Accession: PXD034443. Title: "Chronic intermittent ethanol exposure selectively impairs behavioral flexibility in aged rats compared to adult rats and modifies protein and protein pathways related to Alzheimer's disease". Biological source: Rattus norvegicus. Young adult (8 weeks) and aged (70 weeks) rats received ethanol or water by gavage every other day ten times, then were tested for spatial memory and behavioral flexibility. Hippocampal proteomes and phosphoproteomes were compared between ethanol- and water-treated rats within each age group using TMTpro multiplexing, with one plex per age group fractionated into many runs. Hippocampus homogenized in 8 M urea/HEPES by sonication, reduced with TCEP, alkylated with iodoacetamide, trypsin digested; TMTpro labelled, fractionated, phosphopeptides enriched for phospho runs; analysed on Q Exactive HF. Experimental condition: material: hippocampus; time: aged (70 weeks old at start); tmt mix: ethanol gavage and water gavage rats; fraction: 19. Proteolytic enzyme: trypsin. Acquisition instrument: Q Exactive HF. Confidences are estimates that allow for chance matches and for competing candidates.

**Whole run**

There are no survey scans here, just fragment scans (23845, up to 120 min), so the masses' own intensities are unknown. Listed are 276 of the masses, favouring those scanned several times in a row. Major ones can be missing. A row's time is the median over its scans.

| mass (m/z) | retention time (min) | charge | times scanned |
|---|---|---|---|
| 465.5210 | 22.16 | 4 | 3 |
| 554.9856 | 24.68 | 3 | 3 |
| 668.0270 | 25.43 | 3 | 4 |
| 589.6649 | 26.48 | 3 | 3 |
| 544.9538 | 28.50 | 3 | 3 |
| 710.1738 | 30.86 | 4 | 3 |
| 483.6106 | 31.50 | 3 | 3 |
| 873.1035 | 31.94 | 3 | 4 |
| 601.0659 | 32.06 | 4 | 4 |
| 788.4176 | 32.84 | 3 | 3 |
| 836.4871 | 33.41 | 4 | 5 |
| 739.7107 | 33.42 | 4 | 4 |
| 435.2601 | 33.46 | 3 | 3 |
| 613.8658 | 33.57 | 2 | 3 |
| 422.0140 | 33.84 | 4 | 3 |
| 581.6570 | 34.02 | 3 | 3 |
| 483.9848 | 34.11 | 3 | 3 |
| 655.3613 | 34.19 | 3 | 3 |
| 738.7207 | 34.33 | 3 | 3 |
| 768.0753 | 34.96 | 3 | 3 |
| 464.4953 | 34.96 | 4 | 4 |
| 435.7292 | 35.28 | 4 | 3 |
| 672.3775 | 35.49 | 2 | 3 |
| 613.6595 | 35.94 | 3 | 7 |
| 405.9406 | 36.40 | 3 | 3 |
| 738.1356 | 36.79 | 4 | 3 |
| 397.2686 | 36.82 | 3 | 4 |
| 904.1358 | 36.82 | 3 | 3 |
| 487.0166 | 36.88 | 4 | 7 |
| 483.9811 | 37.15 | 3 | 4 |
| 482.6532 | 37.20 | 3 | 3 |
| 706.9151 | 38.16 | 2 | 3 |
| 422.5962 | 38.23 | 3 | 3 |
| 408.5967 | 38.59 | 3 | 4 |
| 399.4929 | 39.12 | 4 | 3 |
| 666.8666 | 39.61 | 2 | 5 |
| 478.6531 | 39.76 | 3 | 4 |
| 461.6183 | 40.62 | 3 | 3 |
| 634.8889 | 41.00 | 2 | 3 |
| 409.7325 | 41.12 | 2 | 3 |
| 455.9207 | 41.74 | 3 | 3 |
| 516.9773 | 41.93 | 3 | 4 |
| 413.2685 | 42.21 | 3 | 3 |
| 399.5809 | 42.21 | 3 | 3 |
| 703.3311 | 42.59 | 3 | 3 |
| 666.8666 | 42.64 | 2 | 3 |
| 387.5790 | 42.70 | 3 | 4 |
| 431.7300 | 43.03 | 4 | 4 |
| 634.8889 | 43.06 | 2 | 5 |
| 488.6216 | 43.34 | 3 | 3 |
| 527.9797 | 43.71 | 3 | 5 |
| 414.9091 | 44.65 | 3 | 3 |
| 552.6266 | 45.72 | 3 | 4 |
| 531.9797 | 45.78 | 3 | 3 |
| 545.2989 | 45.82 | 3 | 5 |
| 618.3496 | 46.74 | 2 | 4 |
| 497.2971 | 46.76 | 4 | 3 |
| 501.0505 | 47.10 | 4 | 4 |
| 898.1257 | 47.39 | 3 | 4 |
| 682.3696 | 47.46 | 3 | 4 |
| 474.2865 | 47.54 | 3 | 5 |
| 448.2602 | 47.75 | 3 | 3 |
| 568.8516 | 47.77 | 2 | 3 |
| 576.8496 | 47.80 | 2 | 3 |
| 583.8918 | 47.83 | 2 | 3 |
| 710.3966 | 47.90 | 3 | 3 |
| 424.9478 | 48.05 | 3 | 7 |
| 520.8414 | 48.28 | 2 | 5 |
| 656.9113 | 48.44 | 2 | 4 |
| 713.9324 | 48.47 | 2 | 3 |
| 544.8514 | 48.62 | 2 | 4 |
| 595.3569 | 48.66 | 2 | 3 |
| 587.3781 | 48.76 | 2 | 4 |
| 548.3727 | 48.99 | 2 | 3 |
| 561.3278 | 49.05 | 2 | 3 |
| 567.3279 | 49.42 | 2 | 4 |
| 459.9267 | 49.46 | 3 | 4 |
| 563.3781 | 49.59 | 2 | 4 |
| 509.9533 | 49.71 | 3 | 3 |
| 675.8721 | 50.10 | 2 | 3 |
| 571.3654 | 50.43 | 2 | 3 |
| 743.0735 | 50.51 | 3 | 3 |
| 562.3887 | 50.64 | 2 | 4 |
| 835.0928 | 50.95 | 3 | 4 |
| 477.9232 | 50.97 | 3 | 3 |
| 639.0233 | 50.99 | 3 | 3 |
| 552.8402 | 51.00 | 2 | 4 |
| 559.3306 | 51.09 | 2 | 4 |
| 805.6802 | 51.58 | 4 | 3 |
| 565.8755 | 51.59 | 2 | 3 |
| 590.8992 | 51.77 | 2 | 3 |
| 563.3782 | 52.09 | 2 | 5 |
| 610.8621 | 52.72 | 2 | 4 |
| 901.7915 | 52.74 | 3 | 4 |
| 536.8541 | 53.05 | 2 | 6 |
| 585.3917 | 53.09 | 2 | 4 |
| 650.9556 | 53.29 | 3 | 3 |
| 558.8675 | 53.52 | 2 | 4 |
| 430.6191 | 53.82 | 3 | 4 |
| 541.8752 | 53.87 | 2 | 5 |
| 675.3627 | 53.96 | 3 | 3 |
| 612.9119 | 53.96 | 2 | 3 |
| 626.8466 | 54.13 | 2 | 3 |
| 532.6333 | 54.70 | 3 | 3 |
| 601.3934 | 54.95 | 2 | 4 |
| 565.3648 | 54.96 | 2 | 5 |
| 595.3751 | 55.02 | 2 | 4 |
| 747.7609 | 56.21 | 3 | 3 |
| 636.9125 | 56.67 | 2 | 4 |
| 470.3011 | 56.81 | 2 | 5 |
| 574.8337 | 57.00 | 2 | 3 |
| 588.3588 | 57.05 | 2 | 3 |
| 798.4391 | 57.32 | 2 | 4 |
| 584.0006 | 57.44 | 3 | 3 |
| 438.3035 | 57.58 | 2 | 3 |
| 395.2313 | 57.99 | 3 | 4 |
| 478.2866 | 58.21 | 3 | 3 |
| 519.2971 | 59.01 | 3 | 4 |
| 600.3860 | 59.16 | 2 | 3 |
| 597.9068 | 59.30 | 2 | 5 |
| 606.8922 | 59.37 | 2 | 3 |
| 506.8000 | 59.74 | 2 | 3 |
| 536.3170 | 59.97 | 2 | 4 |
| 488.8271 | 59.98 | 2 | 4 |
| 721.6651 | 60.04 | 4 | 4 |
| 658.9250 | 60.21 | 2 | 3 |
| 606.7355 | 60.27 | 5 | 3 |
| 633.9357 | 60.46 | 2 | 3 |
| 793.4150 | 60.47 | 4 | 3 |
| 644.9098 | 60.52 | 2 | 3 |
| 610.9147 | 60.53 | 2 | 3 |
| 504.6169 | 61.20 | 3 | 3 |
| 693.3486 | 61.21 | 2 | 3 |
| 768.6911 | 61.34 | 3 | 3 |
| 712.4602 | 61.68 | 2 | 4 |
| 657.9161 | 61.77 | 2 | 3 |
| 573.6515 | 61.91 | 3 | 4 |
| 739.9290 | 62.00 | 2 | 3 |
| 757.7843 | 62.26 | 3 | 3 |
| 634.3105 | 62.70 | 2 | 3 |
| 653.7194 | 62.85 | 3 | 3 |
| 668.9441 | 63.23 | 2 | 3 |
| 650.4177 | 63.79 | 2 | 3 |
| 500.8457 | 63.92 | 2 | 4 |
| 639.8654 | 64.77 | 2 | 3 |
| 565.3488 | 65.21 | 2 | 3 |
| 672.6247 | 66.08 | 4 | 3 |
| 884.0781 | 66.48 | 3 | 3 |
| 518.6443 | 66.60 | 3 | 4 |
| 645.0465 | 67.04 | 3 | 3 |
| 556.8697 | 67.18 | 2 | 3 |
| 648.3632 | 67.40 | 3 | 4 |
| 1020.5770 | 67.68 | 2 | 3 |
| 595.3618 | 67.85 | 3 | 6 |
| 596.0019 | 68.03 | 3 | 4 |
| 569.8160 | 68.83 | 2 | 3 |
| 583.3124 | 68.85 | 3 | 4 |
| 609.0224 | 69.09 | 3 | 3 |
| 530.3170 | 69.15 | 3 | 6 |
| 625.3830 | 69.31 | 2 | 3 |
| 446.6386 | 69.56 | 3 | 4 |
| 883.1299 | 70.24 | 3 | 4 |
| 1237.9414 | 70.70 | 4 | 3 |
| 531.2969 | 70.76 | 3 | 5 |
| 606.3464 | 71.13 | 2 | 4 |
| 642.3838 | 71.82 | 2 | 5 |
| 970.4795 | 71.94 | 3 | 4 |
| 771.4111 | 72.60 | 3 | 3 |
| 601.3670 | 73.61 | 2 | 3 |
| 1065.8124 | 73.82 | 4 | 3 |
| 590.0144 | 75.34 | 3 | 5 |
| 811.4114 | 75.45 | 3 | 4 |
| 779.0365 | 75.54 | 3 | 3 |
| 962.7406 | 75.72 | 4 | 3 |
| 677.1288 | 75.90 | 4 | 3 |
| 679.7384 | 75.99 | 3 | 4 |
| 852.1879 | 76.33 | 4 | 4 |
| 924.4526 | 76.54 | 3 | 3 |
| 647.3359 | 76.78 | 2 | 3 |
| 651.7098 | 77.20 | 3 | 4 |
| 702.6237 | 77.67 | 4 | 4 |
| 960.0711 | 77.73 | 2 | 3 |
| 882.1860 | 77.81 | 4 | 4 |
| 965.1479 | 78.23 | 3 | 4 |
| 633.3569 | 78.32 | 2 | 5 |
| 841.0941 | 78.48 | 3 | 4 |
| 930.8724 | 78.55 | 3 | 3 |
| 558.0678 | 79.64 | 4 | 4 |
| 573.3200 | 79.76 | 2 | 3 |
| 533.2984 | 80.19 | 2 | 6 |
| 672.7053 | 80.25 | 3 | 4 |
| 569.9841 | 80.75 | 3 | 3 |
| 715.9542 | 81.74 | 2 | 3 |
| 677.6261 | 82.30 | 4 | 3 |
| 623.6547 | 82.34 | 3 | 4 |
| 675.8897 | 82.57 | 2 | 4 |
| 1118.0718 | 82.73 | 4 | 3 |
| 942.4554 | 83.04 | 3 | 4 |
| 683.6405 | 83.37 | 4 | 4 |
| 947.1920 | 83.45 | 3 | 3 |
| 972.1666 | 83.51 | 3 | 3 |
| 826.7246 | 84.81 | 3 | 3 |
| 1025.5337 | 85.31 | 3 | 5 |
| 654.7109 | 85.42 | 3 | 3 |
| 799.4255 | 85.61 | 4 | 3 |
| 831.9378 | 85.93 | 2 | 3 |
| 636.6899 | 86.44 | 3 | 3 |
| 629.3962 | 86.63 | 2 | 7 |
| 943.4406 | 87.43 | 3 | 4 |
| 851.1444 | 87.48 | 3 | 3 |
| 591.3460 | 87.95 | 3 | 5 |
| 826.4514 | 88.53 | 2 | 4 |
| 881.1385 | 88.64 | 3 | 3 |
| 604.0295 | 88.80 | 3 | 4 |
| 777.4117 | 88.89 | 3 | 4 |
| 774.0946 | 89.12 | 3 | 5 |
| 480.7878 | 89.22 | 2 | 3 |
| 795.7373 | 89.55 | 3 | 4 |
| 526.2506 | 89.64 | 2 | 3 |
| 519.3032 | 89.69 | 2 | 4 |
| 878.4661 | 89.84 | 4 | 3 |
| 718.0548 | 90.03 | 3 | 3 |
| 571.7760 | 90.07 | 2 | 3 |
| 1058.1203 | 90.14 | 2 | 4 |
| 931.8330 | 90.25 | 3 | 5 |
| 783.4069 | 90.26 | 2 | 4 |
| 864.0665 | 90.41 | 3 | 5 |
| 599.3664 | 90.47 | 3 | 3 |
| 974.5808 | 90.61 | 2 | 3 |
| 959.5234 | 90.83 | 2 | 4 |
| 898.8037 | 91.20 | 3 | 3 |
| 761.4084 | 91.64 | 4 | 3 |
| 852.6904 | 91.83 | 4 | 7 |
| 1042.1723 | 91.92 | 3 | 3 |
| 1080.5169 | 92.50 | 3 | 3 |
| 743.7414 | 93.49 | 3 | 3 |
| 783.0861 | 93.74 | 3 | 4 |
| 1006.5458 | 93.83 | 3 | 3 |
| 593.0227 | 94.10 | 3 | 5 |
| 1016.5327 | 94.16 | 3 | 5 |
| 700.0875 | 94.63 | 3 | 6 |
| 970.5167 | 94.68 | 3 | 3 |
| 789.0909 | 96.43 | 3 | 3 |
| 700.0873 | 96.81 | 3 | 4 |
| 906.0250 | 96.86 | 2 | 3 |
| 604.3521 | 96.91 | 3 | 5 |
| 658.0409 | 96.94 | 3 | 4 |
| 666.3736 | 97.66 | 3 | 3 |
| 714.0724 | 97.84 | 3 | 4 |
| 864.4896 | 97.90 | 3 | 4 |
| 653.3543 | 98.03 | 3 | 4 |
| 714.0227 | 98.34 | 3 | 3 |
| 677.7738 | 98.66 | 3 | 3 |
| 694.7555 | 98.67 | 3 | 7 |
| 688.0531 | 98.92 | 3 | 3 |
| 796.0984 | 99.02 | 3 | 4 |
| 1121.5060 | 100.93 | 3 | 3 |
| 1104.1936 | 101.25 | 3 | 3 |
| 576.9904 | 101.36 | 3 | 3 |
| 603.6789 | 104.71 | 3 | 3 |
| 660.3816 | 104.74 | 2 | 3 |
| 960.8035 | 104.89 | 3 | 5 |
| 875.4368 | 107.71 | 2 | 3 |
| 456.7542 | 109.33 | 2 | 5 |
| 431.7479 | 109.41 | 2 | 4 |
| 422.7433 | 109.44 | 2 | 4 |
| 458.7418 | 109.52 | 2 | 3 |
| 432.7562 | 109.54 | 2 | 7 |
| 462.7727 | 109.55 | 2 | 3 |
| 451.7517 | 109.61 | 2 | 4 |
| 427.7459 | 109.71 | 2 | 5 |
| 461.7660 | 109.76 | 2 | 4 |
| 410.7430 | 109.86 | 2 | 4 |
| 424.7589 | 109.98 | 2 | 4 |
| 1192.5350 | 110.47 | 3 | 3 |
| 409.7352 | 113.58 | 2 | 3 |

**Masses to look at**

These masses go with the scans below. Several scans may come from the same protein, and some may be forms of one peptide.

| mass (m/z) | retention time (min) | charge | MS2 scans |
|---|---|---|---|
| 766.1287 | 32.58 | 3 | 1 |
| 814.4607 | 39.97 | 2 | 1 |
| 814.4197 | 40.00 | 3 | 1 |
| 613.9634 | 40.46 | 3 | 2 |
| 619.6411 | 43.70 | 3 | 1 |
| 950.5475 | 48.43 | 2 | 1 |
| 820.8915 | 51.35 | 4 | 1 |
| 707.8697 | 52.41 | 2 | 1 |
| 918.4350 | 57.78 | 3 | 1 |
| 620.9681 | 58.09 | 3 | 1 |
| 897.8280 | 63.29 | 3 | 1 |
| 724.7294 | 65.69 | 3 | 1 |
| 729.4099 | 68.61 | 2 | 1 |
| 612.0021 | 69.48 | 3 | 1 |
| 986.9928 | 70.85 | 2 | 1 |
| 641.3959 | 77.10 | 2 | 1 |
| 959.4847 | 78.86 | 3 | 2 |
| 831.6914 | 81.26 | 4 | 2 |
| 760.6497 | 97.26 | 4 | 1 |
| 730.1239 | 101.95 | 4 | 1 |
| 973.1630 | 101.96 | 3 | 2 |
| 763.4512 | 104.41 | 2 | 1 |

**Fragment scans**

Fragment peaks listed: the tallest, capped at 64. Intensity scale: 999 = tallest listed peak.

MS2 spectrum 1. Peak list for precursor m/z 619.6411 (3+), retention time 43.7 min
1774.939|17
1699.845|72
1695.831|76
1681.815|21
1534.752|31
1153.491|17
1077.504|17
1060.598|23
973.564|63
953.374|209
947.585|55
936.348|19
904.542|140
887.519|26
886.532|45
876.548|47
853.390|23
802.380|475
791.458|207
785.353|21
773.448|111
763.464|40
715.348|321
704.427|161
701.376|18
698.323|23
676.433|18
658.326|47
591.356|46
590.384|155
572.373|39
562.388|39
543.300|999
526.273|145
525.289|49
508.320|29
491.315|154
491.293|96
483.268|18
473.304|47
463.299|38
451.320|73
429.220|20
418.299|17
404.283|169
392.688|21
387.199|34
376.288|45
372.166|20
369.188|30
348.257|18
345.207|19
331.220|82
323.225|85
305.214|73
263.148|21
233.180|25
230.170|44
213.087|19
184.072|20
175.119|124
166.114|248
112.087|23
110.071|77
Putative peptide: (tmtpro)-VSVNSLC(triox)SGDPDRR (90%)
From: Copine 4 (Cpne4, A0ABK0LVU1)
Labelled peaks: [(543.300, "y4"), (802.380, "y7"), (715.348, "y6"), (166.114, "y2^2+"), (953.374, "y8"), (791.458, "b5"), (404.283, "b1"), (704.427, "b4"), (590.384, "b3"), (491.315, "b2"), (526.273, "y4-NH3"), (904.542, "b6"), (175.119, "y1"), (773.448, "b5-H2O"), (331.220, "y2"), (305.214, "cleaved tag"), (525.289, "y4-H2O"), (473.304, "b2-H2O"), (658.326, "y5"), (876.548, "a6"), (376.288, "a1"), (886.532, "b6-H2O"), (763.464, "a5"), (572.373, "b3-H2O"), (562.388, "a3"), (369.188, "internal PDR"), (887.519, "b6-NH3"), (698.323, "y6-NH3"), (112.087, "imm R-NH3"), (392.688, "y7-H2O^2+"), (263.148, "y4-H2O^2+"), (785.353, "y7-NH3"), (429.220, "y3-NH3"), (213.087, "internal DP"), (936.348, "y8-NH3"), (676.433, "a4"), (1153.491, "y10")]

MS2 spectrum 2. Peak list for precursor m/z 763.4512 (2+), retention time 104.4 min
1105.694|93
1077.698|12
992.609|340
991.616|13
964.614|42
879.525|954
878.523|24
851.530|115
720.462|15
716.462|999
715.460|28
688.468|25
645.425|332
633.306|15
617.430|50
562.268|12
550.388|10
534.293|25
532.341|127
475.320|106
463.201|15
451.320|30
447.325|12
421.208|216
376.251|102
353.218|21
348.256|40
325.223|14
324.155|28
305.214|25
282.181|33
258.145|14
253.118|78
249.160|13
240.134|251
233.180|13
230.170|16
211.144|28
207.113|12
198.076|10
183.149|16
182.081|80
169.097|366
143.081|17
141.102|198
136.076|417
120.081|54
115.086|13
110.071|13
Putative peptide: (tmtpro)-AVGLAYILPAAY (99%)
From: COX15 homolog, cytochrome c oxidase assembly protein (Yeast), isoform CRA_a (Cox15, A6JHD6)
Labelled peaks: [(716.462, "b5"), (879.525, "b6"), (136.076, "imm Y"), (169.097, "internal PA"), (992.609, "b7"), (645.425, "b4"), (240.134, "internal PAA"), (421.208, "y4"), (141.102, "internal PA-CO"), (532.341, "b3"), (851.530, "a6"), (475.320, "b2"), (376.251, "b1"), (1105.694, "b8"), (182.081, "y1"), (253.118, "y2"), (617.430, "a4"), (964.614, "a7"), (348.256, "a1"), (282.181, "internal LPA"), (324.155, "y3"), (211.144, "internal LP"), (534.293, "y5"), (305.214, "cleaved tag"), (688.468, "a5"), (353.218, "internal LPAA"), (143.081, "internal AA"), (183.149, "internal LP-CO"), (115.086, "internal AA-CO"), (1077.698, "a8"), (447.325, "a2")]

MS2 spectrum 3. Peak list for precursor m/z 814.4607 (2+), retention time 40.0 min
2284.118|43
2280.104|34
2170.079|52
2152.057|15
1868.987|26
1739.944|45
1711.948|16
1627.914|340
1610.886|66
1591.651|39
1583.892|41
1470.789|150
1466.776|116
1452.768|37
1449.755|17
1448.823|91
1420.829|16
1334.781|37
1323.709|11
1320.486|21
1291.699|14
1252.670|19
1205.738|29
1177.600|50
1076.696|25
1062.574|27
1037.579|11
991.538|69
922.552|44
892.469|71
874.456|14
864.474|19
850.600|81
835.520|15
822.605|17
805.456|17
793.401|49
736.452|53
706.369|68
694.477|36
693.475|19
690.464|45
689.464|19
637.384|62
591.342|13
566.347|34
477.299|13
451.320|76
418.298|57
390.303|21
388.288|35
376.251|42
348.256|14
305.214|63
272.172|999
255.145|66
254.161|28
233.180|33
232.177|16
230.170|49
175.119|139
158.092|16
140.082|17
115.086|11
Putative peptide: (tmtpro)-ATNDSVVADK(tmtpro) (99%)
From: Proteasome subunit beta type-10 (Psmb10, Q4KM35)
Labelled peaks: [(1627.914, "precursor"), (451.320, "y1"), (892.469, "b6"), (991.538, "b7"), (706.369, "b4"), (305.214, "cleaved tag"), (637.384, "y3"), (736.452, "y4"), (1177.600, "b9"), (793.401, "b5"), (922.552, "y6"), (376.251, "b1"), (566.347, "y2"), (1062.574, "b8"), (864.474, "a6"), (1252.670, "y9"), (805.456, "precursor-H2O^2+"), (835.520, "y5"), (874.456, "b6-H2O"), (348.256, "a1"), (477.299, "b2"), (591.342, "b3"), (1037.579, "y7")]

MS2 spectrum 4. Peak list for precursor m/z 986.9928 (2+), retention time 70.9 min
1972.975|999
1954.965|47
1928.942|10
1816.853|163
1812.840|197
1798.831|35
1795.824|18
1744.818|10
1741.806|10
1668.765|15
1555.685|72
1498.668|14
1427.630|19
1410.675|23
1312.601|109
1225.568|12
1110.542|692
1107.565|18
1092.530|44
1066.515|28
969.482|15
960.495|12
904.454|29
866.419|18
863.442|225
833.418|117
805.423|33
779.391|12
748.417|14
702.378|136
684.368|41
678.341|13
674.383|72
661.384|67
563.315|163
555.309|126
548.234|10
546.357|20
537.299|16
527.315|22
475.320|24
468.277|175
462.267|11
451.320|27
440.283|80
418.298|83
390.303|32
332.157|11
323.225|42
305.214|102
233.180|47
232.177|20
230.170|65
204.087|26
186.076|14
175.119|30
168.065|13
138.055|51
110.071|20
Putative peptide: (tmtpro)-LGADSDPFSTDTLSSR (99%)
From: Ankyrin repeat and IBR domain-containing protein 1 (Ankib1, D4A731)
Labelled peaks: [(1972.975, "precursor"), (1110.542, "y10"), (863.442, "b6"), (563.315, "y5"), (1312.601, "y12"), (305.214, "cleaved tag"), (418.298, "b1"), (1555.685, "y15"), (661.384, "b4"), (1092.530, "y10-H2O"), (390.303, "a1"), (175.119, "y1"), (475.320, "b2"), (1410.675, "b11"), (546.357, "b3"), (1427.630, "y13"), (866.419, "y8"), (1107.565, "b8"), (748.417, "b5"), (1498.668, "y14"), (678.341, "y6"), (1225.568, "y11"), (960.495, "b7"), (779.391, "y7"), (332.157, "y3-NH3"), (462.267, "y4"), (548.234, "internal PFSTD")]

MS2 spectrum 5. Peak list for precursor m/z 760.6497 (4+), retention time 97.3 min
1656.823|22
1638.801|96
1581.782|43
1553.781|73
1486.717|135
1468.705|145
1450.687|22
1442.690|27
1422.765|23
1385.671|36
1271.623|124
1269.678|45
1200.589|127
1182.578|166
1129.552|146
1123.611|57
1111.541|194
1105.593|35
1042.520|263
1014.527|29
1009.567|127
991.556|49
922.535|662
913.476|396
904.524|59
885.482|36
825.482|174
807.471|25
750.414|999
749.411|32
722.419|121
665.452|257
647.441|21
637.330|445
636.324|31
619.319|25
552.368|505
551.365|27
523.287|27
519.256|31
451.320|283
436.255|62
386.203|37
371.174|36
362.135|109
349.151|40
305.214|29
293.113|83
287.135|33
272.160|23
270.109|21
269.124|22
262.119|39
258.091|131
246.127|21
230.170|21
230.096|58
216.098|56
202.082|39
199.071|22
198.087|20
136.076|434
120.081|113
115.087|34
Putative peptide: (tmtpro)-MSNIYESAANTLGIFNSPC(cam)LTK(tmtpro) (99%)
From: Copine 4 (Cpne4, A0ABK0LVU1)
Labelled peaks: [(750.414, "b4"), (922.535, "y5"), (552.368, "y2"), (637.330, "b3"), (136.076, "imm Y"), (913.476, "b5"), (451.320, "y1"), (1042.520, "b6"), (665.452, "y3"), (1111.541, "b7-H2O"), (825.482, "y4"), (1182.578, "b8-H2O"), (1129.552, "b7"), (1468.705, "b11-H2O"), (1486.717, "b11"), (258.091, "internal PC(cam)"), (1009.567, "y6"), (1200.589, "b8"), (1271.623, "b9"), (722.419, "a4"), (120.081, "imm F"), (1638.801, "b13-H2O"), (293.113, "internal YE"), (436.255, "b1"), (904.524, "y5-H2O"), (230.096, "internal PC(cam)-CO"), (1123.611, "y7"), (216.098, "internal NT"), (991.556, "y6-H2O"), (1581.782, "b12-H2O"), (349.151, "internal FNS"), (262.119, "internal FN"), (202.082, "internal SN"), (386.203, "internal NTLG"), (1385.671, "b10"), (371.174, "internal PC(cam)L"), (885.482, "a5"), (1105.593, "y7-H2O"), (287.135, "internal ANT"), (1014.527, "a6"), (305.214, "cleaved tag"), (523.287, "b2"), (619.319, "b3-H2O"), (807.471, "y4-H2O"), (1422.765, "y10-H2O"), (272.160, "internal TLG"), (269.124, "internal ANT-H2O"), (1656.823, "b13"), (647.441, "y3-H2O"), (198.087, "internal NT-H2O")]

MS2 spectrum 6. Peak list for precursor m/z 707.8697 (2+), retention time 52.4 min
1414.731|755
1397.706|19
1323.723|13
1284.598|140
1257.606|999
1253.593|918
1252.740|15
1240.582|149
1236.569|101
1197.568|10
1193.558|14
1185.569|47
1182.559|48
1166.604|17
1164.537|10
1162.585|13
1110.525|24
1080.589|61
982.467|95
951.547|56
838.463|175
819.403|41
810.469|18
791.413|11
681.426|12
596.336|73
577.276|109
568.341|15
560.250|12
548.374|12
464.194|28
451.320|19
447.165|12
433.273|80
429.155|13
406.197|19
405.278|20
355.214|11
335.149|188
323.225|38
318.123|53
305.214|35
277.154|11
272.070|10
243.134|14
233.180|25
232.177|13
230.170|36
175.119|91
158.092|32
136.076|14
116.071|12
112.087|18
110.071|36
Putative peptide: (tmtpro)-QYLELEC(cam)R (99%)
From: Serine/threonine-protein kinase TAO1 (Taok1, O88664)
Labelled peaks: [(1414.731, "precursor"), (335.149, "y2"), (838.463, "b4"), (577.276, "y4"), (982.467, "y7"), (175.119, "y1"), (433.273, "b1"), (596.336, "b2"), (1080.589, "b6"), (951.547, "b5"), (318.123, "y2-NH3"), (819.403, "y6"), (305.214, "cleaved tag"), (158.092, "y1-NH3"), (464.194, "y3"), (405.278, "a1"), (406.197, "internal YLE"), (810.469, "a4"), (112.087, "imm R-NH3"), (568.341, "a2"), (136.076, "imm Y"), (560.250, "y4-NH3"), (447.165, "y3-NH3"), (681.426, "a3")]

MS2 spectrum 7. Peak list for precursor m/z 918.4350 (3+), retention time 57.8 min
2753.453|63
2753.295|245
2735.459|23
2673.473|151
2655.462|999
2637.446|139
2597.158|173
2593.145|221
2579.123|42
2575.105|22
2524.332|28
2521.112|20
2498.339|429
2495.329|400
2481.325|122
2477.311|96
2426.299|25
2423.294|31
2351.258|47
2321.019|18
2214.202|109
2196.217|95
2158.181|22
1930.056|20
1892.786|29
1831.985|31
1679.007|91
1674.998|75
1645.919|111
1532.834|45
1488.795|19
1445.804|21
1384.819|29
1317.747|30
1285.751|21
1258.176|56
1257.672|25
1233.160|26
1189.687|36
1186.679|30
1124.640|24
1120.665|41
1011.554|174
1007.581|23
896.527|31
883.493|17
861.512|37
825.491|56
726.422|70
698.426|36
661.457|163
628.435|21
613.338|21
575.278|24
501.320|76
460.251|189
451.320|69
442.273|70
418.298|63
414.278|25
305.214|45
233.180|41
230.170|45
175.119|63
Putative peptide: (tmtpro)-EEQEYEEELEEEPGQGAK(tmtpro) and a sodium ion in place of a proton (+21.982 Da), position not fixed by the fragments (20%); alternatively (tmtpro)-HNRTHTGERPFSC(cam)EFC(cam)EQR selected as M+1 (10%)
From: Erythrocyte membrane protein band 4.1-like 2 (Epb41l2, A0A0G2K162), if the peptide is right
Labelled peaks under the best match: [(2753.295, "precursor"), (451.320, "y1"), (305.214, "cleaved tag"), (861.512, "y6"), (1892.786, "b12")]

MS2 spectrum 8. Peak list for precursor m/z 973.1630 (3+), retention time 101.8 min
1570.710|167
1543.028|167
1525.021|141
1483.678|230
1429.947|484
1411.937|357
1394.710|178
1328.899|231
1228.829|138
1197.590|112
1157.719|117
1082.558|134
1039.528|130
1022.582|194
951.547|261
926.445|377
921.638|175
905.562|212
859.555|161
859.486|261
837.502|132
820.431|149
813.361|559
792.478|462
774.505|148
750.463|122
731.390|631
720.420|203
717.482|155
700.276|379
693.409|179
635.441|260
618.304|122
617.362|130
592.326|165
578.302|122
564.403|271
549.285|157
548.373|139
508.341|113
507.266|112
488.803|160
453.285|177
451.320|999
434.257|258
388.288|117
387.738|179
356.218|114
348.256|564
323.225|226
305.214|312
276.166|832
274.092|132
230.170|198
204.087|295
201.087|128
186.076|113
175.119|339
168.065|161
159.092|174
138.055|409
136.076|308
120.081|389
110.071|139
Putative peptide: (tmtpro)-SSITVIAEELSGNDDYVELAFNAR (90%)
From: Copine 4 (Cpne4, A0ABK0LVU1)
Labelled peaks: [(792.478, "b5"), (120.081, "imm F"), (175.119, "y1"), (305.214, "cleaved tag"), (136.076, "imm Y"), (1483.678, "y13"), (905.562, "b6"), (693.409, "b4"), (1570.710, "y14"), (820.431, "y7"), (1082.558, "y9"), (578.302, "y5"), (507.266, "y4"), (1197.590, "y10")]

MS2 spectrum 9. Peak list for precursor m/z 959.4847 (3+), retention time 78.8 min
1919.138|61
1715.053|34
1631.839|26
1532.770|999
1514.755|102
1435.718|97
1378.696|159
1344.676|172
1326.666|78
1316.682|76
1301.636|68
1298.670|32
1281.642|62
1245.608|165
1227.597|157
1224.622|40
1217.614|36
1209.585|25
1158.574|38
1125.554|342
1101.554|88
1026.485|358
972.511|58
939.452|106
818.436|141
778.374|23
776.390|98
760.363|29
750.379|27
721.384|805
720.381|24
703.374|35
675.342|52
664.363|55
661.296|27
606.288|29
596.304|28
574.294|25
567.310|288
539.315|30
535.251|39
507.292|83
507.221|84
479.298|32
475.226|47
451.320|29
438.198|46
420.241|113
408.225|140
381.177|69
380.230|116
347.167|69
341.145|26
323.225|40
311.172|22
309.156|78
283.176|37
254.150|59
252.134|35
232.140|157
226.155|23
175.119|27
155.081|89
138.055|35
Putative peptide: (tmtpro)-DFPGPPGEGSVPGPGVVSYTTVQDGR (99%)
From: Erythrocyte membrane protein band 4.1-like 2 (Epb41l2, A0A0G2K162)
Labelled peaks: [(1532.770, "y15"), (721.384, "b4"), (1026.485, "y9"), (1125.554, "y10"), (567.310, "b2"), (1344.676, "b11"), (1245.608, "b10"), (1378.696, "y13"), (1227.597, "b10-H2O"), (232.140, "y2"), (818.436, "b5"), (408.225, "internal PGPGV"), (420.241, "b1"), (939.452, "y8"), (1514.755, "y15-H2O"), (776.390, "y7"), (1435.718, "y14"), (155.081, "internal PG"), (1101.554, "b8"), (507.292, "internal PGPGVV"), (1326.666, "b11-H2O"), (309.156, "internal GPPG"), (1316.682, "a11"), (381.177, "internal PPGE"), (347.167, "y3"), (1281.642, "y12"), (254.150, "internal VPG"), (972.511, "b7"), (664.363, "b3"), (675.342, "y6"), (475.226, "y4"), (438.198, "internal PPGEG"), (1224.622, "y11"), (535.251, "internal PGPPGE"), (1158.574, "b9"), (1217.614, "a10"), (252.134, "internal PGP"), (703.374, "b4-H2O"), (539.315, "a2"), (175.119, "y1"), (1631.839, "y16"), (341.145, "internal PGEG"), (574.294, "y5"), (311.172, "internal GPGV")]

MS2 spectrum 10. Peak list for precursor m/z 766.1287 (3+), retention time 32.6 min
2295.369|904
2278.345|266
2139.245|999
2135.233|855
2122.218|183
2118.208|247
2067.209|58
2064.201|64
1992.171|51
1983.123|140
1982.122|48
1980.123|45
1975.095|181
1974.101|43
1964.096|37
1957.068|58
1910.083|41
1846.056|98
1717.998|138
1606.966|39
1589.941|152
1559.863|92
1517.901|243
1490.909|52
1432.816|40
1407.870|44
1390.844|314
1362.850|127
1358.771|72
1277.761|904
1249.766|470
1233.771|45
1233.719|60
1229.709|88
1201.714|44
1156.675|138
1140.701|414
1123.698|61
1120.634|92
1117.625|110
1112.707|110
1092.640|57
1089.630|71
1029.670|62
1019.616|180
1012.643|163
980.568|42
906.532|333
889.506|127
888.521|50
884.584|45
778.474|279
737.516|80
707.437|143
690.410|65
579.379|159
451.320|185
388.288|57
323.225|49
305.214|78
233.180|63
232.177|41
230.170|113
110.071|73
Putative peptide: (tmtpro)-K(tmtpro)FQQHIQAQQK(tmtpro) (99%)
From: Serine/threonine-protein kinase TAO1 (Taok1, O88664)
Labelled peaks: [(1277.761, "b5"), (1249.766, "a5"), (1140.701, "b4"), (906.532, "y5"), (1390.844, "b6"), (778.474, "y4"), (451.320, "y1"), (1019.616, "y6"), (1012.643, "b3"), (579.379, "y2"), (1589.941, "b8"), (707.437, "y3"), (1717.998, "b9"), (1156.675, "y7"), (1362.850, "a6"), (889.506, "y5-NH3"), (1112.707, "a4"), (1846.056, "b10"), (1559.863, "y10"), (737.516, "b1"), (305.214, "cleaved tag"), (110.071, "imm H"), (690.410, "y3-NH3"), (884.584, "b2")]

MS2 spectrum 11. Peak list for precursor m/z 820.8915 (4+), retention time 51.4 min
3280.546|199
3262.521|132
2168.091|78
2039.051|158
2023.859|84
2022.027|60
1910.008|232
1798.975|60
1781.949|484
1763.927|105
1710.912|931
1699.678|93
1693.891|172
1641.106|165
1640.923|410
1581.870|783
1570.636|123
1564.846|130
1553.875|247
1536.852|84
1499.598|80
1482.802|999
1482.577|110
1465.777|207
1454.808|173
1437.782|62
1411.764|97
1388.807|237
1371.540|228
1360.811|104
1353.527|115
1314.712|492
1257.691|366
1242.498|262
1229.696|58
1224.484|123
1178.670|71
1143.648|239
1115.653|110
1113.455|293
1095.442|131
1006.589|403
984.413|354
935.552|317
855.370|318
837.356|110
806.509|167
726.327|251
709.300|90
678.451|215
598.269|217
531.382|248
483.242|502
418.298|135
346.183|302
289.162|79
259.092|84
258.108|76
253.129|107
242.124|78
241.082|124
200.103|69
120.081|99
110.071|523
Putative peptide: (tmtpro)-LLFQEAHNGPAVEAQEEEEEQDHGGGR (99%)
From: Serine/threonine-protein kinase TAO1 (Taok1, O88664)
Labelled peaks: [(1482.802, "b11"), (1710.912, "b13"), (1581.870, "b12"), (110.071, "imm H"), (483.242, "y5"), (1314.712, "b9"), (1781.949, "b14"), (1006.589, "b6"), (1257.691, "b8"), (984.413, "y9"), (855.370, "y8"), (935.552, "b5"), (346.183, "y4"), (1113.455, "y10"), (1242.498, "y11"), (726.327, "y7"), (531.382, "b2"), (1553.875, "a12"), (1143.648, "b7"), (1910.008, "b15"), (1371.540, "y12"), (598.269, "y6"), (678.451, "b3"), (1465.777, "b11-NH3"), (3280.546, "precursor"), (1454.808, "a11"), (1693.891, "b13-NH3"), (806.509, "b4"), (2039.051, "b16"), (418.298, "b1"), (1095.442, "y10-H2O"), (1564.846, "b12-NH3"), (241.082, "internal EE-H2O"), (1570.636, "y14"), (1224.484, "y11-H2O"), (1353.527, "y12-H2O"), (1482.577, "y13-NH3"), (837.356, "y8-H2O"), (1115.653, "a7"), (1763.927, "b14-H2O"), (120.081, "imm F"), (1411.764, "b10"), (1699.678, "y15"), (709.300, "y7-NH3"), (2023.859, "y19"), (259.092, "internal EE"), (1499.598, "y13"), (289.162, "y3"), (2168.091, "b17"), (242.124, "y5^2+"), (258.108, "internal QE"), (200.103, "internal AQ"), (2022.027, "b16-NH3"), (1229.696, "a8")]

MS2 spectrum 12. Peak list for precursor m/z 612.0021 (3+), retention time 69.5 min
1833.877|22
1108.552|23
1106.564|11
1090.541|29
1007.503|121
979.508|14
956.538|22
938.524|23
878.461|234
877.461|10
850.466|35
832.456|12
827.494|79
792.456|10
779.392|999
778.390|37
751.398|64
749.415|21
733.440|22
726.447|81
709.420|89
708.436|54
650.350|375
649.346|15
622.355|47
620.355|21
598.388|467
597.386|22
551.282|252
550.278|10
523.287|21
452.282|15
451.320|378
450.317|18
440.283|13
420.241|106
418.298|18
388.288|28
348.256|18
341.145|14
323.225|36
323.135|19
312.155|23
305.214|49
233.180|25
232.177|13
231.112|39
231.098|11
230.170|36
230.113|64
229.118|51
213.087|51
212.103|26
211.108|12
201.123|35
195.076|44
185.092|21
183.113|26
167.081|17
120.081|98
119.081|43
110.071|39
Putative peptide: (tmtpro)-DMVEVETQFK(tmtpro) (99%)
From: Endoplasmic reticulum aminopeptidase 1 (Erap1, Q9JJ22)
Labelled peaks: [(779.392, "b4"), (598.388, "y2"), (451.320, "y1"), (650.350, "b3"), (551.282, "b2"), (878.461, "b5"), (1007.503, "b6"), (420.241, "b1"), (120.081, "imm F"), (709.420, "y3-NH3"), (726.447, "y3"), (827.494, "y4"), (230.113, "internal TQ"), (751.398, "a4"), (708.436, "y3-H2O"), (229.118, "internal VE"), (213.087, "internal ET-H2O"), (305.214, "cleaved tag"), (622.355, "a3"), (850.466, "a5"), (201.123, "internal VE-CO"), (1090.541, "b7-H2O"), (212.103, "internal TQ-H2O"), (938.524, "y5-H2O"), (1108.552, "b7"), (956.538, "y5"), (523.287, "a2"), (979.508, "a6"), (211.108, "internal VE-H2O"), (231.098, "internal ET")]

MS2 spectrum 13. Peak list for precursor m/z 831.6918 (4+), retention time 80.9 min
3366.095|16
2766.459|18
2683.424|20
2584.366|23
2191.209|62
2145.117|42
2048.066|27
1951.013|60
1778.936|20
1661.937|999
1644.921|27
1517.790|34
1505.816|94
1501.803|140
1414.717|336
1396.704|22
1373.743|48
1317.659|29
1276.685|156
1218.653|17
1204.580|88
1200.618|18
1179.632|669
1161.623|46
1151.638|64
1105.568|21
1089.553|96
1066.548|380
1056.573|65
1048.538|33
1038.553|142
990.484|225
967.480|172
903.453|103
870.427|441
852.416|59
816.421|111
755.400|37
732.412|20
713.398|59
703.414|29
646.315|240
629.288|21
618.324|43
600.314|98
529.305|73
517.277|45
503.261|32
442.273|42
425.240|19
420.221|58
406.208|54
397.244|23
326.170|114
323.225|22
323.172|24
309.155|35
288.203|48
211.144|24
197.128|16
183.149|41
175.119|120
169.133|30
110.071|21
Putative peptide: (tmtpro)-HSPEDPVLPPPPQTLPLDVSSGLPESGTR (99%)
From: Phosphatidylinositol 4,5-bisphosphate 5-phosphatase A (Inpp5j, Q9JMC1)
Labelled peaks: [(1179.632, "b8"), (870.427, "b5"), (1066.548, "b7"), (1414.717, "y14"), (646.315, "y6"), (990.484, "y10"), (967.480, "b6"), (1276.685, "b9"), (1038.553, "a7"), (175.119, "y1"), (326.170, "internal PLD"), (816.421, "y8"), (903.453, "y9"), (1089.553, "y11"), (1204.580, "y12"), (529.305, "b2"), (1151.638, "a8"), (1951.013, "y19"), (852.416, "b5-H2O"), (420.221, "y4"), (1373.743, "b10"), (1161.623, "b8-H2O"), (517.277, "internal PPPPQ"), (618.324, "internal PPPPQT"), (442.273, "b1"), (2145.117, "y21"), (183.149, "internal LP-CO"), (755.400, "b4"), (1048.538, "b7-H2O"), (169.133, "internal PV-CO"), (1317.659, "y13"), (2048.066, "y20"), (323.172, "internal PPQ"), (211.144, "internal LP"), (1396.704, "y14-H2O"), (110.071, "imm H"), (629.288, "y6-NH3"), (1778.936, "b14-H2O"), (425.240, "internal DPVL"), (1218.653, "y24-H2O^2+"), (197.128, "internal PV")]

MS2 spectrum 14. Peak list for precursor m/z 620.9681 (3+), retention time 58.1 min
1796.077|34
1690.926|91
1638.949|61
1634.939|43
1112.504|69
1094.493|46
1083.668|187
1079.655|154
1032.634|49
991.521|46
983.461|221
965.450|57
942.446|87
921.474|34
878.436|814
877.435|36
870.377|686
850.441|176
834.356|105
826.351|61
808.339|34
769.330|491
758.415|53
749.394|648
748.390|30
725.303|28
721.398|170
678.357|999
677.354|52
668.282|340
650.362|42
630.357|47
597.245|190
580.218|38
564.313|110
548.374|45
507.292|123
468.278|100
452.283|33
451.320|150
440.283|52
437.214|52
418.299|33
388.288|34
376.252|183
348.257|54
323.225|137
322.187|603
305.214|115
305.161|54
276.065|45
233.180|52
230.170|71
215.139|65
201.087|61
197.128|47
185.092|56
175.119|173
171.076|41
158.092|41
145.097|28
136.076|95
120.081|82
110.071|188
Putative peptide: (tmtpro)-AMGGGAELTTAC(cam)DFR (99%)
From: Ethylmalonyl-CoA decarboxylase (Echdc1, Q6AYG5)
Labelled peaks: [(678.357, "b5"), (878.436, "b7"), (870.377, "y7"), (749.394, "b6"), (322.187, "y2"), (769.330, "y6"), (668.282, "y5"), (983.461, "y8"), (597.245, "y4"), (376.252, "b1"), (850.441, "a7"), (175.119, "y1"), (721.398, "a6"), (507.292, "b2"), (305.214, "cleaved tag"), (564.313, "b3"), (120.081, "imm F"), (1112.504, "y9"), (215.139, "internal LT"), (201.087, "internal AE"), (965.450, "y8-H2O"), (348.257, "a1"), (305.161, "y2-NH3"), (437.214, "y3"), (197.128, "internal LT-H2O"), (1094.493, "y9-H2O"), (991.521, "b8"), (276.065, "internal C(cam)D"), (650.362, "a5"), (158.092, "y1-NH3"), (580.218, "y4-NH3")]

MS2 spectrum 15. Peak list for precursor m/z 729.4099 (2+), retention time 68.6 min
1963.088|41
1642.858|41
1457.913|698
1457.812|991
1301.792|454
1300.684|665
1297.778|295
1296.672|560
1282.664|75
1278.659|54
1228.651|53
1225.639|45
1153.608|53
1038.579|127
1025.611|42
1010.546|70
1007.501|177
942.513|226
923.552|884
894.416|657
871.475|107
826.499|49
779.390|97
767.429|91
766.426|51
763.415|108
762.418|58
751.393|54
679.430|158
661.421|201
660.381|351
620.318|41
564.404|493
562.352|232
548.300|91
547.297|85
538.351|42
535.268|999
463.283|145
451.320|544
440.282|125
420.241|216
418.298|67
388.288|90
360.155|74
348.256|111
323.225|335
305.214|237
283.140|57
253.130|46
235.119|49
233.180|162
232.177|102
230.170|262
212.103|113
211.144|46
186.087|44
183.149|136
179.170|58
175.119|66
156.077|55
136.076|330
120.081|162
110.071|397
Putative peptide: (tmtpro)-DDPFDIK(tmtpro) (99%)
From: Nonsense-mediated mRNA decay factor SMG8 (Smg8, D3ZQ80)
Labelled peaks: [(535.268, "b2"), (1457.812, "precursor"), (923.552, "y5"), (894.416, "b5"), (451.320, "y1"), (564.404, "y2"), (305.214, "cleaved tag"), (420.241, "b1"), (661.421, "y3-H2O"), (1007.501, "b6"), (120.081, "imm F"), (679.430, "y3"), (1038.579, "y6"), (779.390, "b4"), (360.155, "internal DPF"), (751.393, "a4"), (826.499, "y4")]

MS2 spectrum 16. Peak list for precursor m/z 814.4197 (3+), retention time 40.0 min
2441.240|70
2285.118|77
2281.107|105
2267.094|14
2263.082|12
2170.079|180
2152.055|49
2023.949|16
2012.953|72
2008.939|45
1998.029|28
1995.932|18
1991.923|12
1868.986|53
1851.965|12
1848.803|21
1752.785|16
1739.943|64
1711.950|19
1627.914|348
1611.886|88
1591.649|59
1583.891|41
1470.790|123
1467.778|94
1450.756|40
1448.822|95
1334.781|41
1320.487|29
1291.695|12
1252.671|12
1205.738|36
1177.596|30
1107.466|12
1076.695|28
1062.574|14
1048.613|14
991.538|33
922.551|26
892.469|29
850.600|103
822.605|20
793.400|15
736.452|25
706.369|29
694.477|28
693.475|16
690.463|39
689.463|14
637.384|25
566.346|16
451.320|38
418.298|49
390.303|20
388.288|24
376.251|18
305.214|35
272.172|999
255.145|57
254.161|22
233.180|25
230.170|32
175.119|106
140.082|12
Putative peptide: (tmtpro)-LK(tmtpro)PEEENYQEEGDPR (99%)
From: Serine/threonine-protein kinase TAO1 (Taok1, O88664)
Labelled peaks: [(272.172, "y2"), (2170.079, "b13"), (175.119, "y1"), (850.600, "b2"), (1448.822, "b7"), (1611.886, "b8"), (2441.240, "precursor"), (1739.943, "b9"), (1591.649, "y13"), (255.145, "y2-NH3"), (1868.986, "b10"), (418.298, "b1"), (2152.055, "b13-H2O"), (1334.781, "b6"), (1583.891, "a8"), (1205.738, "b5"), (305.214, "cleaved tag"), (1076.695, "b4"), (1998.029, "b11"), (254.161, "y2-H2O"), (390.303, "a1"), (822.605, "a2"), (1711.950, "a9"), (2023.949, "y14"), (1851.965, "b10-NH3"), (1107.466, "y9")]

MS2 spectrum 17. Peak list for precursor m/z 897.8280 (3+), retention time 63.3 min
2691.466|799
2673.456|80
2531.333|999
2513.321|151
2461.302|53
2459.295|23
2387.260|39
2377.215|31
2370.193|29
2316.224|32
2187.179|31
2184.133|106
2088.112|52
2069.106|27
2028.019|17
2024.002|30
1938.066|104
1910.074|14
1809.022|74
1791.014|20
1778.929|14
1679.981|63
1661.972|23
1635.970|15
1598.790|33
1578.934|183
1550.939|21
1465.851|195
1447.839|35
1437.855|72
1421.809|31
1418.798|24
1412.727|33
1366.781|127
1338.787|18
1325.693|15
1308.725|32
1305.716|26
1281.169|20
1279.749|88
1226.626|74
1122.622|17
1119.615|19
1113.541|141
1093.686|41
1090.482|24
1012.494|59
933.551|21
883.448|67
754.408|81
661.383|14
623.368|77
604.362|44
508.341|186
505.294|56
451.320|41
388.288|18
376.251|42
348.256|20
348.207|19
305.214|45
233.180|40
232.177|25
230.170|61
Putative peptide: (tmtpro)-AEVGK(tmtpro)GESVITEEMN(deam)GK(tmtpro) (99%)
From: Erythrocyte membrane protein band 4.1-like 2 (Epb41l2, A0A0G2K162)
Labelled peaks: [(2691.466, "precursor"), (1465.851, "b9"), (508.341, "y2"), (1578.934, "b10"), (1113.541, "y7"), (1366.781, "b8"), (2184.133, "b15"), (1938.066, "b13"), (1279.749, "b7"), (754.408, "y4"), (623.368, "y3"), (1809.022, "b12"), (1226.626, "y8"), (1437.855, "a9"), (883.448, "y5"), (1679.981, "b11"), (1012.494, "y6"), (505.294, "b2"), (2088.112, "y14"), (305.214, "cleaved tag"), (604.362, "b3"), (376.251, "b1"), (451.320, "y1"), (1093.686, "b5"), (1447.839, "b9-H2O"), (1412.727, "y10"), (1598.790, "y12"), (2316.224, "y16"), (2187.179, "y15"), (2069.106, "b14"), (1661.972, "b11-H2O"), (1550.939, "a10"), (1791.014, "b12-H2O"), (348.256, "a1"), (1338.787, "a8"), (1325.693, "y9"), (661.383, "b4"), (1910.074, "a13")]

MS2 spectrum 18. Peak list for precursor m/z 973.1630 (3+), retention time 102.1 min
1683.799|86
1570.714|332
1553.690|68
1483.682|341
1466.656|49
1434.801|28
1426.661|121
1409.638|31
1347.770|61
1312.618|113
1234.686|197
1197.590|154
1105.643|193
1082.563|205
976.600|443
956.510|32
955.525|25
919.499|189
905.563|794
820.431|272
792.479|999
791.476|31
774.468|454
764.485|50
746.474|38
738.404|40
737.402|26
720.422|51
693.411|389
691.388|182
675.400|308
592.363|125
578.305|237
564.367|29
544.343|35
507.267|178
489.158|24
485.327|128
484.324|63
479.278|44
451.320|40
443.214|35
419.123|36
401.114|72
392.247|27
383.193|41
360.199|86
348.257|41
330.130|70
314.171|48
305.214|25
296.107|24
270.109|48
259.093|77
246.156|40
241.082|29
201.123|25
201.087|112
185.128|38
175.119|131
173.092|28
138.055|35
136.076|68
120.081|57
Same precursor as scan 8 and at about the same time. Shared peaks include scan 8's y1, y4, y5, y7, y9, y10, y13 and y14.
Putative peptide: (tmtpro)-SSITVIAEELSGNDDYVELAFNAR (99%)
From: Copine 4 (Cpne4, A0ABK0LVU1)
Labelled peaks: [(792.479, "b5"), (905.563, "b6"), (774.468, "b5-H2O"), (976.600, "b7"), (693.411, "b4"), (1483.682, "y13"), (1570.714, "y14"), (675.400, "b4-H2O"), (820.431, "y7"), (578.305, "y5"), (1082.563, "y9"), (1234.686, "b9"), (1105.643, "b8"), (919.499, "y8"), (691.388, "y6"), (507.267, "y4"), (1197.590, "y10"), (175.119, "y1"), (592.363, "b3"), (1426.661, "y12"), (1312.618, "y11"), (201.087, "internal AE"), (360.199, "y3"), (1683.799, "y15"), (259.093, "internal EE"), (330.130, "internal AEE"), (136.076, "imm Y"), (1553.690, "y14-NH3"), (1347.770, "b10"), (120.081, "imm F"), (764.485, "a5"), (1466.656, "y13-NH3"), (314.171, "internal IAE"), (479.278, "b2"), (246.156, "y2"), (185.128, "internal IA"), (443.214, "internal IAEE"), (1409.638, "y12-NH3"), (564.367, "a3"), (241.082, "internal EE-H2O"), (1434.801, "b11"), (173.092, "internal AE-CO"), (392.247, "b1"), (305.214, "cleaved tag"), (201.123, "internal SI")]

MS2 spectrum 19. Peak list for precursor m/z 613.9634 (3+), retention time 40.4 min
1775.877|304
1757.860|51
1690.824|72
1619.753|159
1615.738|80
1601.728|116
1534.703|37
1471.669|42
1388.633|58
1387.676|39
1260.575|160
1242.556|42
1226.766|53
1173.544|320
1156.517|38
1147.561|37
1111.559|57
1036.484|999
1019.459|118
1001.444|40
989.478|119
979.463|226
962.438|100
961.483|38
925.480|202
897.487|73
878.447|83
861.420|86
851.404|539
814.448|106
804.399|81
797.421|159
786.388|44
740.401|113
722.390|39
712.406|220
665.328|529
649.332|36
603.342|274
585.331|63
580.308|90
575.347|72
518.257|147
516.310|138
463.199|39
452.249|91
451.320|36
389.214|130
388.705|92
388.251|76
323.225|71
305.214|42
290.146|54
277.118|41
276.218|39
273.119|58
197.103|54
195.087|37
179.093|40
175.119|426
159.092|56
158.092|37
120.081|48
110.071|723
Putative peptide: (tmtpro)-M(ox)QSHGQWFEVDR (99%)
From: Copine 4 (Cpne4, A0ABK0LVU1)
Labelled peaks: [(1036.484, "y8"), (110.071, "imm H"), (851.404, "y6"), (665.328, "y5"), (175.119, "y1"), (1173.544, "y9"), (603.342, "b3-CH4SO"), (979.463, "y7"), (925.480, "b6-CH4SO"), (1260.575, "y10"), (797.421, "b5-CH4SO"), (518.257, "y4"), (516.310, "b2-CH4SO"), (389.214, "y3"), (989.478, "b6"), (1019.459, "y8-NH3"), (740.401, "b4-CH4SO"), (962.438, "y7-NH3"), (452.249, "b1"), (580.308, "b2"), (861.420, "b5"), (804.399, "b4"), (273.119, "y2-NH3"), (1388.633, "y11"), (1111.559, "b7-CH4SO"), (159.092, "imm W"), (290.146, "y2"), (120.081, "imm F"), (786.388, "b4-H2O"), (1242.556, "y10-H2O"), (305.214, "cleaved tag"), (277.118, "internal FE"), (1387.676, "b9-CH4SO"), (463.199, "internal WFE"), (1156.517, "y9-NH3"), (961.483, "a6"), (158.092, "y1-NH3"), (195.087, "internal HG"), (649.332, "b3-H2O")]

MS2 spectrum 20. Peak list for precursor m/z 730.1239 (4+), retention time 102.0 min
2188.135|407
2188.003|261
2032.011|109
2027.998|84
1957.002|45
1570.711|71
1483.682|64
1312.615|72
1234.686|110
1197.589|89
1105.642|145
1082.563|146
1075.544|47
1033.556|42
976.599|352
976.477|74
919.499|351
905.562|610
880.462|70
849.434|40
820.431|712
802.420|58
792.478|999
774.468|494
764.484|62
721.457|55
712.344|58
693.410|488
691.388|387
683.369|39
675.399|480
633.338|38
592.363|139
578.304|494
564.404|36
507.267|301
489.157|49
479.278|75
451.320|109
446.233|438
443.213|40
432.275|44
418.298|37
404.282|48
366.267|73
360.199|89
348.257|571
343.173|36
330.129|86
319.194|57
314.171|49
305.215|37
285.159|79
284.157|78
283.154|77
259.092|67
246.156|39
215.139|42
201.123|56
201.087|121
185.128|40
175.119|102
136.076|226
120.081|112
Same neutral mass as scan 8, in a different charge state and at about the same time. The peaks in common include that scan's y1, y4, y5, y7, y9, y10, y13 and y14.
Putative peptide: (tmtpro)-SSITVIAEELSGNDDYVELAFNAR (99%)
From: Copine 4 (Cpne4, A0ABK0LVU1)
Labelled peaks: [(792.478, "b5"), (820.431, "y7"), (905.562, "b6"), (774.468, "b5-H2O"), (578.304, "y5"), (693.410, "b4"), (675.399, "b4-H2O"), (691.388, "y6"), (976.599, "b7"), (919.499, "y8"), (507.267, "y4"), (136.076, "imm Y"), (1082.563, "y9"), (1105.642, "b8"), (592.363, "b3"), (201.087, "internal AE"), (120.081, "imm F"), (1234.686, "b9"), (175.119, "y1"), (360.199, "y3"), (1197.589, "y10"), (330.129, "internal AEE"), (479.278, "b2"), (1312.615, "y11"), (1570.711, "y14"), (259.092, "internal EE"), (1483.682, "y13"), (764.484, "a5"), (802.420, "y7-H2O"), (201.123, "internal SI"), (314.171, "internal IAE"), (215.139, "internal IT"), (443.213, "internal IAEE"), (185.128, "internal IA"), (246.156, "y2"), (305.215, "cleaved tag"), (343.173, "y3-NH3")]

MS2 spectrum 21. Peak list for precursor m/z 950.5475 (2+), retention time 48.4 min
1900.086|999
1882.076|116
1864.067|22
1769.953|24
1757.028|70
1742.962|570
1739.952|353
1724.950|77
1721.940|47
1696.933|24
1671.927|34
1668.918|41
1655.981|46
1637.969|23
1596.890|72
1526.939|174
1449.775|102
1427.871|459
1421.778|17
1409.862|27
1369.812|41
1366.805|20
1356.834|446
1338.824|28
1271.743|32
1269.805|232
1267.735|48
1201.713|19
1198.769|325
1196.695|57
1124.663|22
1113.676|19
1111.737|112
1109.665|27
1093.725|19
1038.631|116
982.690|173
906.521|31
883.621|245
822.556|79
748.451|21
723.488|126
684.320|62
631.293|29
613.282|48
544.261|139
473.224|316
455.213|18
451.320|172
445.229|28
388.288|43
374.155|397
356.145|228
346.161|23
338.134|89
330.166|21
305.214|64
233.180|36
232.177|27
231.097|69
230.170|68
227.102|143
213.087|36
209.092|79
Putative peptide: (ac)-TTEVASASEVK(tmtpro)K(tmtpro) (99%)
From: Erythrocyte membrane protein band 4.1-like 2 (Epb41l2, A0A0G2K162)
Labelled peaks: [(1900.086, "precursor"), (1427.871, "y8"), (1356.834, "y7"), (374.155, "b3"), (1198.769, "y5"), (473.224, "b4"), (883.621, "y2"), (1269.805, "y6"), (356.145, "b3-H2O"), (1526.939, "y9"), (982.690, "y3"), (451.320, "y1"), (227.102, "b2-H2O"), (544.261, "b5"), (1111.737, "y4"), (1449.775, "b11"), (1757.028, "y11"), (231.097, "internal TE"), (305.214, "cleaved tag"), (684.320, "b7-H2O"), (613.282, "b6-H2O"), (1655.981, "y10"), (213.087, "internal TE-H2O"), (631.293, "b6"), (445.229, "a4"), (1338.824, "y7-H2O"), (1409.862, "y8-H2O"), (1637.969, "y10-H2O"), (346.161, "a3"), (330.166, "internal TEV"), (748.451, "internal SEVK(tmtpro)"), (1093.725, "y4-H2O"), (455.213, "b4-H2O"), (1421.778, "a11")]

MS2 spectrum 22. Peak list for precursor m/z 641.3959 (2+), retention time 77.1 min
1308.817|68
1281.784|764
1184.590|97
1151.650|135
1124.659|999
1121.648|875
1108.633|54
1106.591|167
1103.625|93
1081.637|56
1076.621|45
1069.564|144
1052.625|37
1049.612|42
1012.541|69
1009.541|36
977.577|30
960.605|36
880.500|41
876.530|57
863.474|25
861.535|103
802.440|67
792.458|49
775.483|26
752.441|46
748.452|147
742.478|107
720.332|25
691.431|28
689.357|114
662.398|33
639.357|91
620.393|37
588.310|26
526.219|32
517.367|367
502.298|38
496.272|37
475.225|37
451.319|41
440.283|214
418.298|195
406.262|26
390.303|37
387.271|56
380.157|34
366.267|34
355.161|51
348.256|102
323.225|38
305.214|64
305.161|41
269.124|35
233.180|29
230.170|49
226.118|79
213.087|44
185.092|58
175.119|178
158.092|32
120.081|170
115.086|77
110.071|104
Putative peptide: (tmtpro)-TTIAGLVFR (90%)
From: Proteasome subunit beta type-10 (Psmb10, Q4KM35)
Labelled peaks: [(1281.784, "precursor"), (175.119, "y1"), (120.081, "imm F"), (748.452, "b5"), (861.535, "b6"), (305.214, "cleaved tag"), (876.530, "y8"), (305.161, "y2-NH3"), (620.393, "b3"), (960.605, "b7"), (662.398, "y6"), (158.092, "y1-NH3"), (691.431, "b4"), (775.483, "y7"), (406.262, "b1")]

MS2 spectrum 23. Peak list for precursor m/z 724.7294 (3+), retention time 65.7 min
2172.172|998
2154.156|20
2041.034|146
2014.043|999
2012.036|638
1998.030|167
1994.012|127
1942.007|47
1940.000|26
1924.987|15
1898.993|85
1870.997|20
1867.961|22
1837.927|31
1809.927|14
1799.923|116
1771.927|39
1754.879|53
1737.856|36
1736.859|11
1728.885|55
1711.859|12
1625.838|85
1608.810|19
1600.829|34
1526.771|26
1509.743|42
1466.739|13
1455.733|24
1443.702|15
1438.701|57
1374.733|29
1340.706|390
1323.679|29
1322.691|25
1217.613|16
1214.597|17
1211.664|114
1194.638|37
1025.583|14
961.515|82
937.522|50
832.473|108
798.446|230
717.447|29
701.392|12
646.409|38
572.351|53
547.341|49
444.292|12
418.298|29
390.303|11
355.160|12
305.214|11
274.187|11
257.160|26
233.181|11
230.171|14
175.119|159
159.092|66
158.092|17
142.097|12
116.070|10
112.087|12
Putative peptide: (tmtpro)-LEVADEWARPEQAVVR (99%)
From: Phosphatidylinositol 4,5-bisphosphate 5-phosphatase A (Inpp5j, Q9JMC1)
Labelled peaks: [(2172.172, "precursor"), (1340.706, "y11"), (798.446, "y7"), (175.119, "y1"), (1799.923, "b13"), (1211.664, "y10"), (832.473, "b5"), (1625.838, "y14"), (1898.993, "b14"), (961.515, "b6"), (159.092, "imm W"), (1438.701, "y12-NH3"), (1728.885, "b12"), (1754.879, "y15"), (572.351, "y5"), (937.522, "y8-NH3"), (547.341, "b2"), (1509.743, "y13-NH3"), (1771.927, "a13"), (646.409, "b3"), (1194.638, "y10-NH3"), (1737.856, "y15-NH3"), (1600.829, "b11"), (1374.733, "b9"), (717.447, "b4"), (418.298, "b1"), (1323.679, "y11-NH3"), (257.160, "y2-NH3"), (1526.771, "y13"), (1322.691, "y11-H2O"), (1455.733, "y12"), (1870.997, "a14"), (1608.810, "y14-NH3"), (158.092, "y1-NH3"), (1025.583, "y9"), (701.392, "y6"), (112.087, "imm R-NH3"), (1711.859, "b12-NH3"), (444.292, "y4"), (355.160, "internal PEQ"), (305.214, "cleaved tag"), (1736.859, "y15-H2O"), (274.187, "y2"), (390.303, "a1")]

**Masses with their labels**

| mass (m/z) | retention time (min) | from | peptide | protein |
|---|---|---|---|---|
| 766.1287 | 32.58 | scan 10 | (tmtpro)-K(tmtpro)FQQHIQAQQK(tmtpro) | Taok1 |
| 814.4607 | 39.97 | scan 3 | (tmtpro)-ATNDSVVADK(tmtpro) | Psmb10 |
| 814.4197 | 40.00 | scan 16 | (tmtpro)-LK(tmtpro)PEEENYQEEGDPR | Taok1 |
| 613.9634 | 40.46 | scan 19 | (tmtpro)-M(ox)QSHGQWFEVDR | Cpne4 |
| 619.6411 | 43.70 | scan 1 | (tmtpro)-VSVNSLC(triox)SGDPDRR | Cpne4 |
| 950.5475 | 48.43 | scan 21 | (ac)-TTEVASASEVK(tmtpro)K(tmtpro) | Epb41l2 |
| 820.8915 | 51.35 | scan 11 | (tmtpro)-LLFQEAHNGPAVEAQEEEEEQDHGGGR | Taok1 |
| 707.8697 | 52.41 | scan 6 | (tmtpro)-QYLELEC(cam)R | Taok1 |
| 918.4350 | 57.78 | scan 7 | (tmtpro)-EEQEYEEELEEEPGQGAK(tmtpro) and a sodium ion in place of a proton (+21.982 Da), position not fixed by the fragments (only a guess) | Epb41l2, if the peptide is right |
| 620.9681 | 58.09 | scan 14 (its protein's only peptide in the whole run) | (tmtpro)-AMGGGAELTTAC(cam)DFR | Echdc1 (rests on one peptide) |
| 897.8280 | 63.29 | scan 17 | (tmtpro)-AEVGK(tmtpro)GESVITEEMN(deam)GK(tmtpro) | Epb41l2 |
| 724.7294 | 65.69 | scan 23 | (tmtpro)-LEVADEWARPEQAVVR | Inpp5j |
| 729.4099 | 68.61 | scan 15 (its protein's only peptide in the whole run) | (tmtpro)-DDPFDIK(tmtpro) | Smg8 (rests on one peptide) |
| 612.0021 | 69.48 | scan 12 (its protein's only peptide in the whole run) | (tmtpro)-DMVEVETQFK(tmtpro) | Erap1 (rests on one peptide) |
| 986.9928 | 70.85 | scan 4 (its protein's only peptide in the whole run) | (tmtpro)-LGADSDPFSTDTLSSR | Ankib1 (rests on one peptide) |
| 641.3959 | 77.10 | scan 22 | (tmtpro)-TTIAGLVFR | Psmb10 |
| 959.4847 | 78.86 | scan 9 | (tmtpro)-DFPGPPGEGSVPGPGVVSYTTVQDGR | Epb41l2 |
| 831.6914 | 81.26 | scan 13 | (tmtpro)-HSPEDPVLPPPPQTLPLDVSSGLPESGTR | Inpp5j |
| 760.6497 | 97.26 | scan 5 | (tmtpro)-MSNIYESAANTLGIFNSPC(cam)LTK(tmtpro) | Cpne4 |
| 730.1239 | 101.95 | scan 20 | (tmtpro)-SSITVIAEELSGNDDYVELAFNAR | Cpne4 |
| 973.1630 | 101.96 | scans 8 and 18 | (tmtpro)-SSITVIAEELSGNDDYVELAFNAR | Cpne4 |
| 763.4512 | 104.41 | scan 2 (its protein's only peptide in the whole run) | (tmtpro)-AVGLAYILPAAY | Cox15 (rests on one peptide) |

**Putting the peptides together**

- Scans 1, 5, 8, 18, 19 and 20: 4 peptides of Copine 4 (Cpne4, A0ABK0LVU1). These scans cover residues 22-43, 70-81, 159-182 and 230-243 of its 575 residues.
- Scans 3 and 22: 2 peptides of Proteasome subunit beta type-10 (Psmb10, Q4KM35). These scans cover residues 40-48 and 59-68 of its 273 residues.
- Scans 6, 10, 11 and 16: 4 peptides of Serine/threonine-protein kinase TAO1 (Taok1, O88664). These scans cover residues 315-341, 399-413, 535-545 and 609-616 of its 1001 residues.
- Scans 9, 17 and 21: 3 peptides of Erythrocyte membrane protein band 4.1-like 2 (Epb41l2, A0A0G2K162). These scans cover residues 2-13, 561-586 and 740-756 of its 1048 residues. Scan 7 may belong here too.
- Scans 13 and 23: 2 peptides of Phosphatidylinositol 4,5-bisphosphate 5-phosphatase A (Inpp5j, Q9JMC1). These scans cover residues 291-319 and 738-753 of its 1001 residues.